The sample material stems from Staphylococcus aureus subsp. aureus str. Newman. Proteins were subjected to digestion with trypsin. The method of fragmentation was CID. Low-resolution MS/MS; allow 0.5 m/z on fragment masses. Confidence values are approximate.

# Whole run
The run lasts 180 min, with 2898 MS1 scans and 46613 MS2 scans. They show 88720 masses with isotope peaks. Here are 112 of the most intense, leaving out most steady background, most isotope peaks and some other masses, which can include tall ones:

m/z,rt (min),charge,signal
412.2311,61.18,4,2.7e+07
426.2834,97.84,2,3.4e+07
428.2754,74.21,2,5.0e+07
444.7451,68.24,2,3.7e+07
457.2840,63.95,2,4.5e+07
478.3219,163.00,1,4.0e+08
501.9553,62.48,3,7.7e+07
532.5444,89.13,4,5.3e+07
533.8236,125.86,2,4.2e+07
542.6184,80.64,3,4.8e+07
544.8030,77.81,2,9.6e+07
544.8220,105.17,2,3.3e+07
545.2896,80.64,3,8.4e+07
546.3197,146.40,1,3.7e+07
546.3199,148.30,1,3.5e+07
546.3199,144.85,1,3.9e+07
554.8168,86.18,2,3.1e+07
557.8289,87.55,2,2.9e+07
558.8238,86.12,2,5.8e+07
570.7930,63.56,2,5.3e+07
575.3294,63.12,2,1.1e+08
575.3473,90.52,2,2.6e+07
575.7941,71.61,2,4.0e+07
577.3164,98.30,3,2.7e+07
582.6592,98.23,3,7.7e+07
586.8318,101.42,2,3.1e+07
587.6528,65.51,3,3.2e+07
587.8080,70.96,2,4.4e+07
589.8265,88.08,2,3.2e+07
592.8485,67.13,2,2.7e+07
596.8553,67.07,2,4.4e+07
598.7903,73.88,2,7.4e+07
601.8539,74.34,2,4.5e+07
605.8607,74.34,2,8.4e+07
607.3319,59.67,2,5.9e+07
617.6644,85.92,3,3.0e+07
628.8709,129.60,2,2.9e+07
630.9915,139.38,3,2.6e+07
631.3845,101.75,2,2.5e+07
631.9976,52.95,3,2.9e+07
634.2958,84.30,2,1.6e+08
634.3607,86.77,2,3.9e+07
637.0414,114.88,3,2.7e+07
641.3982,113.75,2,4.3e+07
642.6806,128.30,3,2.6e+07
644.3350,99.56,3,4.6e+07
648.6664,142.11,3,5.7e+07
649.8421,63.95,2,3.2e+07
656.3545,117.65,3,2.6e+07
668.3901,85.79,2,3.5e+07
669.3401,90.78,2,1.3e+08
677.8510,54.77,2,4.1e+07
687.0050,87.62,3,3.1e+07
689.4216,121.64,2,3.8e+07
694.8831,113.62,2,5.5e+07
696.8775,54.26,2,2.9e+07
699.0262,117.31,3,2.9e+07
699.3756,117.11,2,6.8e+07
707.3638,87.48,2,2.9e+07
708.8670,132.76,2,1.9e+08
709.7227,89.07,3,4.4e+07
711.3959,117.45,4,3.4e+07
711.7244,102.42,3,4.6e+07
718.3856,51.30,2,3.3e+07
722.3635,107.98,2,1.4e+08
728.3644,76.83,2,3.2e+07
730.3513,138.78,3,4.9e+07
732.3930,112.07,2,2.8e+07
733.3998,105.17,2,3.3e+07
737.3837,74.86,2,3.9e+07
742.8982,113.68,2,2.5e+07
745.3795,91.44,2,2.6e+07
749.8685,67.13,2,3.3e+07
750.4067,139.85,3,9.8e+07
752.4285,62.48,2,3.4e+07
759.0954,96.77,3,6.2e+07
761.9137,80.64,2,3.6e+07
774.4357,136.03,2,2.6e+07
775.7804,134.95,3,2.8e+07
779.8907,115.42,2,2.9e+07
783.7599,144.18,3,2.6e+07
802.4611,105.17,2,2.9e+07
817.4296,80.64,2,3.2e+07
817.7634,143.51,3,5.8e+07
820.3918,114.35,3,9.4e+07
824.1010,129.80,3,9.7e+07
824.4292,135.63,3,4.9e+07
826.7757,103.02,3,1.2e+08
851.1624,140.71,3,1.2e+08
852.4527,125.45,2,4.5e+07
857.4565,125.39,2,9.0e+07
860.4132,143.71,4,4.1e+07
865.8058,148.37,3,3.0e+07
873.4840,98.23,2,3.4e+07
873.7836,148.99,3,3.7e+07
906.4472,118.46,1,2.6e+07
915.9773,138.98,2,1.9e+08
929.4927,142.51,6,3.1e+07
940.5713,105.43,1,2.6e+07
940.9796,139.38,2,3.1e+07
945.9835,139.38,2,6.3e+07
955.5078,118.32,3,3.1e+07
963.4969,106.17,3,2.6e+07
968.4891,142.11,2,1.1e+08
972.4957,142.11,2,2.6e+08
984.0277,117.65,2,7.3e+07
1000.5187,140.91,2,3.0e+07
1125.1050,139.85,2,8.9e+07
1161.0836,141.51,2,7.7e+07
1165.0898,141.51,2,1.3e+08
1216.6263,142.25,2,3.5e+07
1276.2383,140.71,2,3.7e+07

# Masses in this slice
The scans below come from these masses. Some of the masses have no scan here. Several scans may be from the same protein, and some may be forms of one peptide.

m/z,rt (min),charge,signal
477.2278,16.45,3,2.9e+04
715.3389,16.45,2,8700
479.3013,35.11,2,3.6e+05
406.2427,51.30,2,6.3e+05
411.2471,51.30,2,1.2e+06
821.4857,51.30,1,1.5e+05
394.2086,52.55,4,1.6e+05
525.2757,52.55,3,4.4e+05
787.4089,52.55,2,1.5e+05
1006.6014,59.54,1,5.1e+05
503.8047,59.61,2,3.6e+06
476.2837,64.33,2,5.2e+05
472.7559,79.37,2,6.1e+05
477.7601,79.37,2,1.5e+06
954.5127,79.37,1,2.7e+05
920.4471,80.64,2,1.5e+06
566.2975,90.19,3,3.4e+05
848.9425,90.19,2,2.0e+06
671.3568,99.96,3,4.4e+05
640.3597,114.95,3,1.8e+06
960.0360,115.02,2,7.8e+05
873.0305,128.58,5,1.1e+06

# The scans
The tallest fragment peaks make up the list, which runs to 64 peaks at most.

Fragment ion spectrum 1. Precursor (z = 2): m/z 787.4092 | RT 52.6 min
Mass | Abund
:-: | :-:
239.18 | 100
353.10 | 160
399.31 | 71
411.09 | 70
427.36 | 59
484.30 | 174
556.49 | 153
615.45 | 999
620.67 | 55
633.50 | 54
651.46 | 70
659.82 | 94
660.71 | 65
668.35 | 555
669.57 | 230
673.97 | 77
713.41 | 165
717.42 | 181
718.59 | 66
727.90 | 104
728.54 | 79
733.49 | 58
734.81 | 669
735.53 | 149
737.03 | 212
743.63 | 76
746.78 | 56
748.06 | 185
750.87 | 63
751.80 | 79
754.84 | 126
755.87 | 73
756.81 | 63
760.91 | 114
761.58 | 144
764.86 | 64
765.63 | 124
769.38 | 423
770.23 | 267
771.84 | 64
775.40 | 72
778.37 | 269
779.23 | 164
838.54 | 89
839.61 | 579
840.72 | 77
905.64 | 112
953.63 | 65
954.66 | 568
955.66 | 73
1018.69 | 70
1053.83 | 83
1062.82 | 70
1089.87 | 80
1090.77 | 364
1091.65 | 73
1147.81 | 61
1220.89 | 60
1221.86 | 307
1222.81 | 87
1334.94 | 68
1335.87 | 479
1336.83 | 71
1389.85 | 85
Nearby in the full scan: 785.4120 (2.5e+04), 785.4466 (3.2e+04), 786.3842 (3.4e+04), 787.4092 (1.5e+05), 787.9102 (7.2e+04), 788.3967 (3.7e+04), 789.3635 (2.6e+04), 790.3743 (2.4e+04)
Explained peaks: 427.36 is y3; 556.49 is y4; 839.61 is y7; 954.66 is y8; 1090.77 is y9; 1221.86 is y10; 1335.87 is y11; 668.35 is y11++; 737.03 is y12++; 239.18 is b2; 484.30 is b4; 735.53 is b6; 905.64 is b8; 1018.69 is b9; 1147.81 is b10; 1389.85 is b12; 651.46 is y5-H2O; 765.63 is y6-NH3; 717.42 is b6-H2O; 775.40 is b7-NH3; 778.37 is precursor-H2O++; 840.72 is y7 isotope; 955.66 is y8 isotope; 1091.65 is y9 isotope; 1222.81 is y10 isotope; 1336.83 is y11 isotope
Top candidate: THNMK[Label:13C(6)15N(2)]DGIIELER[Label:13C(6)15N(4)]
Probability: 99%
From: Pyruvate kinase (pyk, Q99TG5)

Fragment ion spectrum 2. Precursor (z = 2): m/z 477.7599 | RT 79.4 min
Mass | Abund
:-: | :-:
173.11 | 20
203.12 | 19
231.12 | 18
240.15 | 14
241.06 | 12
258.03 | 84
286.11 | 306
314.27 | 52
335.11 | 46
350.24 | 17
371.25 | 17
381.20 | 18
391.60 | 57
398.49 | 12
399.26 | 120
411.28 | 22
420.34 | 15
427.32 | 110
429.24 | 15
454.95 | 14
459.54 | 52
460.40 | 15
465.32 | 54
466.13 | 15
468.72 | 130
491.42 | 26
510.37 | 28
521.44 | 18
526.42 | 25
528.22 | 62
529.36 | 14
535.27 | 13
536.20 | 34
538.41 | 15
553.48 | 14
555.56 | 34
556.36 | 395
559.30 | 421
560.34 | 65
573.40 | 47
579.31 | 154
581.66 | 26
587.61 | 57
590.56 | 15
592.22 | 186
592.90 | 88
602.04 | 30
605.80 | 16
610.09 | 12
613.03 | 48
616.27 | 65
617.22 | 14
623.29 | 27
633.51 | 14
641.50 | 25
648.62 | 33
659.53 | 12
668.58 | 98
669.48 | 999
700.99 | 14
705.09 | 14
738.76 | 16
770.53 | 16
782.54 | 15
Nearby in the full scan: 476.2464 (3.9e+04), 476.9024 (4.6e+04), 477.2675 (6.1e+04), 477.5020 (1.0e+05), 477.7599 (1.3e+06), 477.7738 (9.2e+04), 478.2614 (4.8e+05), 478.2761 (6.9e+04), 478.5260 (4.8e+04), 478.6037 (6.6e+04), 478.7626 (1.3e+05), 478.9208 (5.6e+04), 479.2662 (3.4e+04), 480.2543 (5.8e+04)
Compared with scan 1, the neutral mass is about 619.30 Da lighter. Recurring here: scan 1's y3 and y4. Shifted by that mass: scan 1's b8 to 286.11 (b3 here), b9 to 399.26 (b4 here), b10 to 528.22 (b5 here).
Explained peaks: 314.27 is y2; 427.32 is y3; 556.36 is y4; 669.48 is y5; 173.11 is b2; 286.11 is b3; 399.26 is b4; 528.22 is b5; 641.50 is b6; 510.37 is b5-H2O; 468.72 is precursor-H2O++; 529.36 is b5 isotope
Top candidate: DGIIELER[Label:13C(6)15N(4)]
Probability: 99%
From: Pyruvate kinase (pyk, Q99TG5)

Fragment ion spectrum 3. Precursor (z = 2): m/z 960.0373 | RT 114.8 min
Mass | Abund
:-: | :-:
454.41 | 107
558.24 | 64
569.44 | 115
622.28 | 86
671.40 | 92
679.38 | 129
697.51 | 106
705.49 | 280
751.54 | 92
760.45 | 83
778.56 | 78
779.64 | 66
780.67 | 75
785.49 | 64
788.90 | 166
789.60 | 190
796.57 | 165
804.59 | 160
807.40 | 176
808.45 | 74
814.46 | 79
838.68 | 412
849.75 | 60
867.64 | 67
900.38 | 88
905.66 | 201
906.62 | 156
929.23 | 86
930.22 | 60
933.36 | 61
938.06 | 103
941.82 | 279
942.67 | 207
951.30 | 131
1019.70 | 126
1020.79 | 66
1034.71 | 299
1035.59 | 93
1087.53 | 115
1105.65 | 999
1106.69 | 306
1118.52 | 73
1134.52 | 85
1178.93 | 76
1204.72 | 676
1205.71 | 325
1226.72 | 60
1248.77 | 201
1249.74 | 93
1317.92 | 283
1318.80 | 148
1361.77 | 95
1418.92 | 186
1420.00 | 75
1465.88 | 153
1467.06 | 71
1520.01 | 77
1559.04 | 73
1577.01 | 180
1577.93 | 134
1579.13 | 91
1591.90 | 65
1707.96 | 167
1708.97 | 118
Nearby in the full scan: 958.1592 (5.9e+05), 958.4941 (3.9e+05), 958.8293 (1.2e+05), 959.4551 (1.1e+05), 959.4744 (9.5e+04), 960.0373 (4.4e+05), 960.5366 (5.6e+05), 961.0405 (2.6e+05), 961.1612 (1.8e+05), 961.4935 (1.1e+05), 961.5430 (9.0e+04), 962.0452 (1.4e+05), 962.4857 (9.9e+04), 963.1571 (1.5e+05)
Explained peaks: 454.41 is y4; 569.44 is y5; 705.49 is y6; 804.59 is y7; 905.66 is y8; 1034.71 is y9; 1105.65 is y10; 1204.72 is y11; 1317.92 is y12; 1418.92 is y13; 1520.01 is y14; 760.45 is y14++; 1577.01 is y15; 838.68 is y16++; 814.46 is b9; 1465.88 is b15; 1707.96 is b17; 751.54 is y14-H2O++; 1559.04 is y15-H2O; 697.51 is b8-H2O; 796.57 is b9-H2O; 867.64 is b10-H2O; 951.30 is precursor-H2O++; 1035.59 is y9 isotope; 1106.69 is y10 isotope; 1205.71 is y11 isotope; 1318.80 is y12 isotope; 1420.00 is y13 isotope; 1467.06 is b15 isotope; 1577.93 is y15 isotope; 1708.97 is b17 isotope
Top candidate: GSVVGTTLVAETVK[Label:13C(6)15N(2)]DLEGK[Label:13C(6)15N(2)]
Probability: 99%
From: Pyruvate kinase (pyk, Q99TG5)

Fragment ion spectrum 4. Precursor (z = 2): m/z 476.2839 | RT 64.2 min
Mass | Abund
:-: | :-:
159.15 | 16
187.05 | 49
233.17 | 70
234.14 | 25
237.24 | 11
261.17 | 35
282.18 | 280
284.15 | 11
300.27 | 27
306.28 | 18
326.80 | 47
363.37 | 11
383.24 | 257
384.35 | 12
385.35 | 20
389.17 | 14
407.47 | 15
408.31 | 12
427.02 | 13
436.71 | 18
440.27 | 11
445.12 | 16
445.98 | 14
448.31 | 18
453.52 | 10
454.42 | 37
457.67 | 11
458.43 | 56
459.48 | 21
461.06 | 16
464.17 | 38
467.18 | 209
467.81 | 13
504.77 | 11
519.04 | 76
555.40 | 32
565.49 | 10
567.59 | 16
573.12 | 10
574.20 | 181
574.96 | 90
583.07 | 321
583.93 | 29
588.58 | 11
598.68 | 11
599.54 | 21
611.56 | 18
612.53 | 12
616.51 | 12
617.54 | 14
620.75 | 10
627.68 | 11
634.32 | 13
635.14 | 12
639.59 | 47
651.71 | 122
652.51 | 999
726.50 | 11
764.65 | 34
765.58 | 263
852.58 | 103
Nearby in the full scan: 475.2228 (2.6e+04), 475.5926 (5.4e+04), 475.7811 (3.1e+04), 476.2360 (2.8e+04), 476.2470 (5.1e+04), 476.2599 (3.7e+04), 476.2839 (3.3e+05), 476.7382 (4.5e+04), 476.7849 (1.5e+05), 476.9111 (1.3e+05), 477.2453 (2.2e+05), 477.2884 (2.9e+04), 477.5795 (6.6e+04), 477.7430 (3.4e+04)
Explained peaks: 555.40 is y5; 652.51 is y6; 326.80 is y6++; 765.58 is y7; 383.24 is y7++; 852.58 is y8; 187.05 is b2; 300.27 is b3; 454.42 is b5; 282.18 is b3-H2O; 467.18 is precursor-H2O++
Top candidate: VSLPGITEK[Label:13C(6)15N(2)]
Probability: 99%
From: Pyruvate kinase (pyk, Q99TG5)

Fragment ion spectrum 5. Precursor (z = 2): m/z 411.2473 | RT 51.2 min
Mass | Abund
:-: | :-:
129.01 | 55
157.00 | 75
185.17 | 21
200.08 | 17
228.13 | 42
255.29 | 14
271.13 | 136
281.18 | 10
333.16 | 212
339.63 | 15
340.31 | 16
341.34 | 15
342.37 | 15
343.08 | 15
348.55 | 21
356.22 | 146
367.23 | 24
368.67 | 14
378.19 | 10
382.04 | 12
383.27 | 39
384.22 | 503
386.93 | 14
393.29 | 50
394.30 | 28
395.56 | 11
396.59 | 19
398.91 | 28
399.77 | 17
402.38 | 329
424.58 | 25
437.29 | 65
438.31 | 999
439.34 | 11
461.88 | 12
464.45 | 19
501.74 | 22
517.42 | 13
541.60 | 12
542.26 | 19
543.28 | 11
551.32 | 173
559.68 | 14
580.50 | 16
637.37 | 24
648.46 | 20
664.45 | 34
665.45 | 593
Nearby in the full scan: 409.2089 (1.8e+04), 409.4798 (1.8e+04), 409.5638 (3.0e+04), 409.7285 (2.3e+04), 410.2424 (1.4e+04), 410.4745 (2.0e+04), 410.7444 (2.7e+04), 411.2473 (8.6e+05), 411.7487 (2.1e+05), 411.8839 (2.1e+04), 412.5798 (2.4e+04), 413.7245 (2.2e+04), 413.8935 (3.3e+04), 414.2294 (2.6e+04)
Explained peaks: 185.17 is y1; 438.31 is y4; 551.32 is y5; 665.45 is y6; 333.16 is y6++; 157.00 is b2; 271.13 is b3; 384.22 is b4; 637.37 is b7; 648.46 is y6-NH3; 367.23 is b4-NH3; 129.01 is a2; 356.22 is a4; 402.38 is precursor-H2O++; 439.34 is y4 isotope
Top candidate: GVNLPGVR[Label:13C(6)15N(4)]
Probability: 99%
From: Pyruvate kinase (pyk, Q99TG5)

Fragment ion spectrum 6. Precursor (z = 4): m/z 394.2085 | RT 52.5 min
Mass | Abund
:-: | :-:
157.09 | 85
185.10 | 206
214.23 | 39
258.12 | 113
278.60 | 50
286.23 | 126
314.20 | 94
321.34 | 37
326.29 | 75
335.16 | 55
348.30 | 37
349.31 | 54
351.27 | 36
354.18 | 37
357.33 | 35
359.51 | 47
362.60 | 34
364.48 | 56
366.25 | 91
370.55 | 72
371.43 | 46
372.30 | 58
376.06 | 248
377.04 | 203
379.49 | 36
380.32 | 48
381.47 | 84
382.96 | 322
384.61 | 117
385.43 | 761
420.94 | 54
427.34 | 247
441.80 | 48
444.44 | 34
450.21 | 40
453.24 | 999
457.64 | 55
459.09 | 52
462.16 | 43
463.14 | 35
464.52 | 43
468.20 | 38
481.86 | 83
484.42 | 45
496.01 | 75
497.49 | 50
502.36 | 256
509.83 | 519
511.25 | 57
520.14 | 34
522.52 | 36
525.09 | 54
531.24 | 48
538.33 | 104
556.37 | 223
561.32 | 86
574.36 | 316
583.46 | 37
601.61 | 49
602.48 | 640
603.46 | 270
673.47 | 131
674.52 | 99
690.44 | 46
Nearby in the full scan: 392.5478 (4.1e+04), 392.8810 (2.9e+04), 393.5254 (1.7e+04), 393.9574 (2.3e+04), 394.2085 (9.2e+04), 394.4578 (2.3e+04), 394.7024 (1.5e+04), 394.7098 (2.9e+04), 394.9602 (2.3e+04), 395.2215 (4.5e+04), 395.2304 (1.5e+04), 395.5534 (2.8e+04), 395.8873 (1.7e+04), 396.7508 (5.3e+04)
Against scan 2, the neutral mass is about 619.30 Da heavier. The peaks in common include that scan's y2, y3 and y4.
Explained peaks: 185.10 is y1; 314.20 is y2; 427.34 is y3; 556.37 is y4; 453.24 is b8++; 509.83 is b9++; 574.36 is b10++; 538.33 is y4-H2O; 602.48 is y10-H2O++ or b5-H2O
Top candidate: THNMK[Label:13C(6)15N(2)]DGIIELER[Label:13C(6)15N(4)]
Probability: 99%
From: Pyruvate kinase (pyk, Q99TG5)

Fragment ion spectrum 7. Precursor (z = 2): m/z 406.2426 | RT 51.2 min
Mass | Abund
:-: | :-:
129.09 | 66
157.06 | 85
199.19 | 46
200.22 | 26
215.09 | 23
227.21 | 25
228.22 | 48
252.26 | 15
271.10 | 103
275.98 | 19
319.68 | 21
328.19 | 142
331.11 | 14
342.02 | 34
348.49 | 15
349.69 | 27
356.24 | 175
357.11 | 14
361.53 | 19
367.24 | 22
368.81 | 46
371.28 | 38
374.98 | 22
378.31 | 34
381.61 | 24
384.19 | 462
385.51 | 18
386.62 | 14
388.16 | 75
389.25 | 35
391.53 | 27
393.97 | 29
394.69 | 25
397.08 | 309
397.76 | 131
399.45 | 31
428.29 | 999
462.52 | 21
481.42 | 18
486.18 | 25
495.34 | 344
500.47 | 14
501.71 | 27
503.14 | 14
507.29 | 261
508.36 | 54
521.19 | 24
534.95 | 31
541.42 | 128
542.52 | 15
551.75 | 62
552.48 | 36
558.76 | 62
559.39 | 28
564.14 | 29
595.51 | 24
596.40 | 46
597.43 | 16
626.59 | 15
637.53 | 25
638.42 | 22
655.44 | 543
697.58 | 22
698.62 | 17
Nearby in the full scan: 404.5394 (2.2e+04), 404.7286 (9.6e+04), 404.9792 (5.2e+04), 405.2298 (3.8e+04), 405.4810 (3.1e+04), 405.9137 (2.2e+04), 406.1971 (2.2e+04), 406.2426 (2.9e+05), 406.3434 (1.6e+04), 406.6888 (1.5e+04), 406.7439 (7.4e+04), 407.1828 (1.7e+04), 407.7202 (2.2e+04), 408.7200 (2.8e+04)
Compared with scan 5, the neutral mass is about 10.01 Da lighter. Recurring here: that scan's b2, b3 and b4. Moved by the same mass, divided by the ion's charge: scan 5's y4 to 428.29, y5 to 541.42, y6 to 655.44, y6++ to 328.19.
Explained peaks: 428.29 is y4; 541.42 is y5; 655.44 is y6; 328.19 is y6++; 157.06 is b2; 271.10 is b3; 384.19 is b4; 367.24 is b4-NH3; 521.19 is b6-NH3; 129.09 is a2; 356.24 is a4; 397.08 is precursor-H2O++; 542.52 is y5 isotope
Top candidate: GVNLPGVR
Probability: 98%
From: Pyruvate kinase (pyk, Q99TG5)

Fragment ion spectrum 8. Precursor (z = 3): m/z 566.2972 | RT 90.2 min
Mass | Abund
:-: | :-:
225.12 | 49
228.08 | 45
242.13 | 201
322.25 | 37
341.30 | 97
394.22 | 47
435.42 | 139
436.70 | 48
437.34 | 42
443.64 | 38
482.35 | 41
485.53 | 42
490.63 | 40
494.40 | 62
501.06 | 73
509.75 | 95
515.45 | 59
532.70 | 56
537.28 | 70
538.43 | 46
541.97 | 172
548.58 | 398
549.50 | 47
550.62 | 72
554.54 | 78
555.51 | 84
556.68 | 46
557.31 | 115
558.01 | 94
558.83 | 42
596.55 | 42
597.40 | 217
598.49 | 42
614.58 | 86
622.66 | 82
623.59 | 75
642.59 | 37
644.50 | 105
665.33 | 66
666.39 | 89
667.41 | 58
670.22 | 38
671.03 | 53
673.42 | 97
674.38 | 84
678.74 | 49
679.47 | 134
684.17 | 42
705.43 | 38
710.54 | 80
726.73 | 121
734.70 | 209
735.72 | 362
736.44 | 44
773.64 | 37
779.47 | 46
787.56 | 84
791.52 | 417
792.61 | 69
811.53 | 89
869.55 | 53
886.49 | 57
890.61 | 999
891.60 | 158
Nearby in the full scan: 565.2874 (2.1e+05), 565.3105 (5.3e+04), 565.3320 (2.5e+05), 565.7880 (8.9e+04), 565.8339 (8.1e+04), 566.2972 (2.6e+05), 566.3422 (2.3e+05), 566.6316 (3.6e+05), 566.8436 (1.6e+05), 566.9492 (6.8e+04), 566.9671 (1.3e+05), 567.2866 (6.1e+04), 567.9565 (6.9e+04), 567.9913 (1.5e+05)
Explained peaks: 482.35 is y5; 597.40 is y6; 710.54 is y7; 811.53 is y8; 735.72 is y14++; 791.52 is y15++; 228.08 is b2; 787.56 is b7; 886.49 is b8; 679.47 is b13++; 541.97 is b10-H2O++; 598.49 is y6 isotope
Top candidate: NISNNMLVTIDAAQGK[Label:13C(6)15N(2)]
Probability: 99%
From: Pyruvate kinase (pyk, Q99TG5)

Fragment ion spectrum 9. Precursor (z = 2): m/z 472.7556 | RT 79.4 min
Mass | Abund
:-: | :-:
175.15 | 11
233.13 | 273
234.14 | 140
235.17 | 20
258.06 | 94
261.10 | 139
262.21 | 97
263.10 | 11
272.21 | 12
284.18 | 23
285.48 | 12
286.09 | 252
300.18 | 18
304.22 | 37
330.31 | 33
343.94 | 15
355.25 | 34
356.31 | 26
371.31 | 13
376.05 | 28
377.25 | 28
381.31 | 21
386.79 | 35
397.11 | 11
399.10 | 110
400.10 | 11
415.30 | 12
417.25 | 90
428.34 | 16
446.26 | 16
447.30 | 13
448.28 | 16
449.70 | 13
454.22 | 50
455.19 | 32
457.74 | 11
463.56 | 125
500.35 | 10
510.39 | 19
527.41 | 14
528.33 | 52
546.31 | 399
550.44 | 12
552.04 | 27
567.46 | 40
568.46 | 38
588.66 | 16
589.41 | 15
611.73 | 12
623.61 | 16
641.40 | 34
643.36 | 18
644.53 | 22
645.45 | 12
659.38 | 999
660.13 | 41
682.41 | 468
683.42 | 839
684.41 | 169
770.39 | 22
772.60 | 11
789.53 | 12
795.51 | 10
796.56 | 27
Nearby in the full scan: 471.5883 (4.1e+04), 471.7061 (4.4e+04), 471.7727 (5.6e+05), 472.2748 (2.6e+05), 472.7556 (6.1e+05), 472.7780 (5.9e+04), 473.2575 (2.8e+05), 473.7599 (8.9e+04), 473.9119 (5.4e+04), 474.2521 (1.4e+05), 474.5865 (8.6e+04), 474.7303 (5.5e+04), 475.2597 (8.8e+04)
Relative to scan 2, this peptide measures about 10.01 Da lighter. Shared peaks include that scan's b3 and b4. Moved by the same mass: that scan's y2 to 304.22, y3 to 417.25, y4 to 546.31, y5 to 659.38.
Explained peaks: 304.22 is y2; 417.25 is y3; 546.31 is y4; 659.38 is y5; 330.31 is y5++; 386.79 is y6++; 286.09 is b3; 399.10 is b4; 770.39 is b7; 381.31 is b4-H2O; 258.06 is a3; 463.56 is precursor-H2O++; 400.10 is b4 isotope
Top candidate: DGIIELER
Probability: 99%
From: Pyruvate kinase (pyk, Q99TG5)

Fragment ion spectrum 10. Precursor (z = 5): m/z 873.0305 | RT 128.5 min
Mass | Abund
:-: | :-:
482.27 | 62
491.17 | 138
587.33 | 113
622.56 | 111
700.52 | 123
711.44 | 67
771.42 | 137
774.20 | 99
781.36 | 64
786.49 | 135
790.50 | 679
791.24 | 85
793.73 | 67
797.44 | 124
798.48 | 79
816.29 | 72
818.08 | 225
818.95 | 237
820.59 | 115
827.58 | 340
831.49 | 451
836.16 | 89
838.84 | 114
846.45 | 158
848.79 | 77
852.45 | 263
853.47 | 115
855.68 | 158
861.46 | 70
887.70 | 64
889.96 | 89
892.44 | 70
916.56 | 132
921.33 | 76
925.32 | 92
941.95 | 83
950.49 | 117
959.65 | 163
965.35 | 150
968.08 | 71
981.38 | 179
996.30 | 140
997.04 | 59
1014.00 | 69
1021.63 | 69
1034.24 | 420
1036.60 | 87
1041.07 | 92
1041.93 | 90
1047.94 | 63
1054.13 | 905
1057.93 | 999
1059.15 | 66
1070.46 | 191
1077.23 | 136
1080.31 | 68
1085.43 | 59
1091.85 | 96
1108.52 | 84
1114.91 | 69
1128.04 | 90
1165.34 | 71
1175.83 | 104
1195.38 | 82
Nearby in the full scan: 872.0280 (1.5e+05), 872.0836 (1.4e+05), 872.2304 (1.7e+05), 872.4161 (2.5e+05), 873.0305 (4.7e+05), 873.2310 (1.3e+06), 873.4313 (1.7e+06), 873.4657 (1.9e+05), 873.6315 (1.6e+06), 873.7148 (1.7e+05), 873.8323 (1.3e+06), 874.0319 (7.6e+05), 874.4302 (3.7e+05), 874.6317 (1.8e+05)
Explained peaks: 774.20 is y6; 831.49 is y7; 1070.46 is y19++; 827.58 is y22+++; 587.33 is b5; 941.95 is b17++; 1054.13 is b29+++; 950.49 is y8-H2O
Top candidate: IVC[Carbamidomethyl]TIGPASESEEMIEK[Label:13C(6)15N(2)]LINAGMNVAR[Label:13C(6)15N(4)]LNFSHGSHEEHK[Label:13C(6)15N(2)]
Probability: 70%
From: Pyruvate kinase (pyk, Q99TG5), if the peptide is right

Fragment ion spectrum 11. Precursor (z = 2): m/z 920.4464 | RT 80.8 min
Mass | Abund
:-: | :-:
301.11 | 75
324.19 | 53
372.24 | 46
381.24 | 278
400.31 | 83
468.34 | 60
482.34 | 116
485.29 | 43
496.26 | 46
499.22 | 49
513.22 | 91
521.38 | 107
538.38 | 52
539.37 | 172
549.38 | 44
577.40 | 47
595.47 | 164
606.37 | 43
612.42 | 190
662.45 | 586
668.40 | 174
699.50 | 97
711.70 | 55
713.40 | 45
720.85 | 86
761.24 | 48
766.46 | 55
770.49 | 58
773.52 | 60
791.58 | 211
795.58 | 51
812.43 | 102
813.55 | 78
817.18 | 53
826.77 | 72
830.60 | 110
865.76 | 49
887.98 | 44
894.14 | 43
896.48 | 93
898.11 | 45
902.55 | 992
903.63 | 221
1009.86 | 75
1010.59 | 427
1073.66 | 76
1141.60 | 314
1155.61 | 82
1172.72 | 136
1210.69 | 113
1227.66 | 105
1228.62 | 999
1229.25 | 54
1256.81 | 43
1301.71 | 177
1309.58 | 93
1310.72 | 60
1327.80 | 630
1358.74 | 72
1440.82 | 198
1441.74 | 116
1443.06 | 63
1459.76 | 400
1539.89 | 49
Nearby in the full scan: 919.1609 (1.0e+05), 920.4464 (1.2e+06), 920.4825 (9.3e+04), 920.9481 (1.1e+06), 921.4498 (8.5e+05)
Explained peaks: 381.24 is y3; 482.34 is y4; 539.37 is y5; 668.40 is y6; 896.48 is y8; 1010.59 is y9; 1141.60 is y10; 1228.62 is y11; 1327.80 is y12; 1440.82 is y13; 720.85 is y13++; 1539.89 is y14; 770.49 is y14++; 301.11 is b3; 400.31 is b4; 513.22 is b5; 612.42 is b6; 699.50 is b7; 830.60 is b8; 1073.66 is b10; 1172.72 is b11; 1301.71 is b12; 1358.74 is b13; 1459.76 is b14; 521.38 is y5-H2O; 1210.69 is y11-H2O; 496.26 is b5-NH3; 595.47 is b6-NH3; 812.43 is b8-H2O; 1155.61 is b11-NH3; 372.24 is a4; 485.29 is a5
Top candidate: GNEVIVSMNEVEGTPEK[Label:13C(6)15N(2)]
Probability: 99%
From: Pyruvate kinase (pyk, Q99TG5)

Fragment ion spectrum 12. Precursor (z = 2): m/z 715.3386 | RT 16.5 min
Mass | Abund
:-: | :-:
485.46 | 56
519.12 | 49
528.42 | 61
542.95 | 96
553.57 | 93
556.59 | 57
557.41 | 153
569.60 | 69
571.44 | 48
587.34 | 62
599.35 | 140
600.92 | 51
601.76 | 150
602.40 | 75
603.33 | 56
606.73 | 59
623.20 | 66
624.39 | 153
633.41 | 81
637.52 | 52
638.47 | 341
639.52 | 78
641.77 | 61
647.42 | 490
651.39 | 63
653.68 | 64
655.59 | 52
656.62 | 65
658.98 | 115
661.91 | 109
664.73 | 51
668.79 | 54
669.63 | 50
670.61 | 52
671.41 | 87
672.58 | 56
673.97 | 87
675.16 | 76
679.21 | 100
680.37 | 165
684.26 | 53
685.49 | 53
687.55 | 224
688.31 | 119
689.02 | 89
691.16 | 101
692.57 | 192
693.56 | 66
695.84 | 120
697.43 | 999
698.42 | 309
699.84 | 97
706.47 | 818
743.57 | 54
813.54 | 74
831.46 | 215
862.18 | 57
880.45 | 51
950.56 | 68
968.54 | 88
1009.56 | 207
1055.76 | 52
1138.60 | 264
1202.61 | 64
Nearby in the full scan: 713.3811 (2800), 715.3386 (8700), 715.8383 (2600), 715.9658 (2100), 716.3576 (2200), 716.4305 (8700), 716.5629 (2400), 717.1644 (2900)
Explained peaks: 687.55 is y5; 831.46 is y7; 968.54 is y8; 528.42 is y9++; 1202.61 is y10; 658.98 is y11++; 599.35 is b5; 743.57 is b7; 880.45 is b8; 1009.56 is b9; 1138.60 is b10; 813.54 is y7-H2O; 950.56 is y8-H2O; 571.44 is a5; 638.47 is b11++ or b6-H2O; 706.47 is precursor-H2O++
Top candidate: LNFSHGSHEEHK[Label:13C(6)15N(2)]
Probability: 99%
From: Pyruvate kinase (pyk, Q99TG5)

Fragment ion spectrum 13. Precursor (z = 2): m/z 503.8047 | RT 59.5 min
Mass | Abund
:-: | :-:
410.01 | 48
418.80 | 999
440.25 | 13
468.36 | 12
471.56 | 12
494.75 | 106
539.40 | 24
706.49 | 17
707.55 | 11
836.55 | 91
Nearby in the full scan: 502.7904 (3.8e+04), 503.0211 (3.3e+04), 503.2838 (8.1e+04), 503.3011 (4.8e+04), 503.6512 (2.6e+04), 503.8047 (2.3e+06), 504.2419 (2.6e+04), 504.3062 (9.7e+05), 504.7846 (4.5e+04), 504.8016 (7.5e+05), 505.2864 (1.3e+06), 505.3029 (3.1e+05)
Explained peaks: 836.55 is y8; 418.80 is y8++; 468.36 is b5; 410.01 is y8-H2O++; 494.75 is precursor-H2O++
Top candidate: GIPTVVGVEK[Label:13C(6)15N(2)]
Probability: 85%
From: Pyruvate kinase (pyk, Q99TG5)

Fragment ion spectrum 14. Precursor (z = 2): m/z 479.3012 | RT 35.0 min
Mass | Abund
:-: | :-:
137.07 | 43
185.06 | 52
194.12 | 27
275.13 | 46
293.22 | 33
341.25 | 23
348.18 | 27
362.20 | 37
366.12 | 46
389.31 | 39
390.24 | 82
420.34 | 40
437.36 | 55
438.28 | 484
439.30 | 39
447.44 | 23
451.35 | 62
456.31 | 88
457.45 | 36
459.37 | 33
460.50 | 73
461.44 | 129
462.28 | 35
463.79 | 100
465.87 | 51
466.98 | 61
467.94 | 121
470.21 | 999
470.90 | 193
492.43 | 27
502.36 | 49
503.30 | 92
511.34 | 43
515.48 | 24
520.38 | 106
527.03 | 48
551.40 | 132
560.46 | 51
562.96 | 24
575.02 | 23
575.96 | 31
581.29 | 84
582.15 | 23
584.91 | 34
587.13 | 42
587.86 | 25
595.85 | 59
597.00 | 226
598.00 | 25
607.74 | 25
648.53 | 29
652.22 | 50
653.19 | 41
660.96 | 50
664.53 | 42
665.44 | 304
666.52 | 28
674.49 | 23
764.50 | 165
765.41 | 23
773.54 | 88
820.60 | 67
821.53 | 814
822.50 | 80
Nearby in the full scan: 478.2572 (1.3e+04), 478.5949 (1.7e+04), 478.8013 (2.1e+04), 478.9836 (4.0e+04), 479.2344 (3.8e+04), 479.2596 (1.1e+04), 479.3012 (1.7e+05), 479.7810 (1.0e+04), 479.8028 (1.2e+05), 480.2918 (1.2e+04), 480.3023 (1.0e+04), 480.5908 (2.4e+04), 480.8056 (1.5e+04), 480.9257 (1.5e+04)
Compared with scan 5, the neutral mass is about 136.11 Da heavier. Shared peaks include scan 5's y4, y5 and y6. Moved by the same mass: scan 5's b2 to 293.22 (b3 here), b4 to 520.38 (b5 here), b7 to 773.54 (b8 here).
Explained peaks: 341.25 is y3; 438.28 is y4; 551.40 is y5; 665.44 is y6; 764.50 is y7; 821.53 is y8; 194.12 is b2; 293.22 is b3; 520.38 is b5; 674.49 is b7; 773.54 is b8; 420.34 is y4-H2O; 389.31 is b4-H2O; 390.24 is b4-NH3; 502.36 is b5-H2O; 503.30 is b5-NH3; 470.21 is precursor-H2O++; 439.30 is y4 isotope; 666.52 is y6 isotope; 765.41 is y7 isotope; 822.50 is y8 isotope
Top candidate: K[Label:13C(6)15N(2)]GVNLPGVR[Label:13C(6)15N(4)]
Probability: 99%
From: Pyruvate kinase (pyk, Q99TG5)

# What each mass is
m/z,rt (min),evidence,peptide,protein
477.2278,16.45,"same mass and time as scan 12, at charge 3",LNFSHGSHEEHK[Label:13C(6)15N(2)],pyk
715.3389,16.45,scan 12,LNFSHGSHEEHK[Label:13C(6)15N(2)],pyk
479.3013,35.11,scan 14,K[Label:13C(6)15N(2)]GVNLPGVR[Label:13C(6)15N(4)],pyk
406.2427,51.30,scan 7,GVNLPGVR,pyk
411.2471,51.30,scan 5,GVNLPGVR[Label:13C(6)15N(4)],pyk
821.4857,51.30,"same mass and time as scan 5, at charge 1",GVNLPGVR[Label:13C(6)15N(4)],pyk
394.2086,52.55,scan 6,THNMK[Label:13C(6)15N(2)]DGIIELER[Label:13C(6)15N(4)],pyk
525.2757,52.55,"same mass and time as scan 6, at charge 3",THNMK[Label:13C(6)15N(2)]DGIIELER[Label:13C(6)15N(4)],pyk
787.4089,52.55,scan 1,THNMK[Label:13C(6)15N(2)]DGIIELER[Label:13C(6)15N(4)],pyk
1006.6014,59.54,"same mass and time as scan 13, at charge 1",GIPTVVGVEK[Label:13C(6)15N(2)],pyk
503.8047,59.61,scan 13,GIPTVVGVEK[Label:13C(6)15N(2)],pyk
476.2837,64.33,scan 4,VSLPGITEK[Label:13C(6)15N(2)],pyk
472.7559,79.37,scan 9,DGIIELER,pyk
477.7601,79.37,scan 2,DGIIELER[Label:13C(6)15N(4)],pyk
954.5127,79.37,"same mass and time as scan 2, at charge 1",DGIIELER[Label:13C(6)15N(4)],pyk
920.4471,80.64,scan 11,GNEVIVSMNEVEGTPEK[Label:13C(6)15N(2)],pyk
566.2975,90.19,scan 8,NISNNMLVTIDAAQGK[Label:13C(6)15N(2)],pyk
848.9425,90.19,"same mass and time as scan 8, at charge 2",NISNNMLVTIDAAQGK[Label:13C(6)15N(2)],pyk
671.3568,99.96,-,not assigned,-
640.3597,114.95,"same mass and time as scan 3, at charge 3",GSVVGTTLVAETVK[Label:13C(6)15N(2)]DLEGK[Label:13C(6)15N(2)],pyk
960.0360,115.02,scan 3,GSVVGTTLVAETVK[Label:13C(6)15N(2)]DLEGK[Label:13C(6)15N(2)],pyk
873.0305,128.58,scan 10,IVC[Carbamidomethyl]TIGPASESEEMIEK[Label:13C(6)15N(2)]LINAGMNVAR[Label:13C(6)15N(4)]LNFSHGSHEEHK[Label:13C(6)15N(2)] (uncertain),"pyk, if the peptide is right"

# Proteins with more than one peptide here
- Scans 1, 2, 3, 4, 5, 6, 7, 8, 9, 11, 12, 13 and 14: 10 peptides of Pyruvate kinase (pyk, Q99TG5). These scans cover residues 33-44, 74-103, 156-173, 485-503, 548-557 and 561-576 of its 585 residues. Scan 10 may belong here too.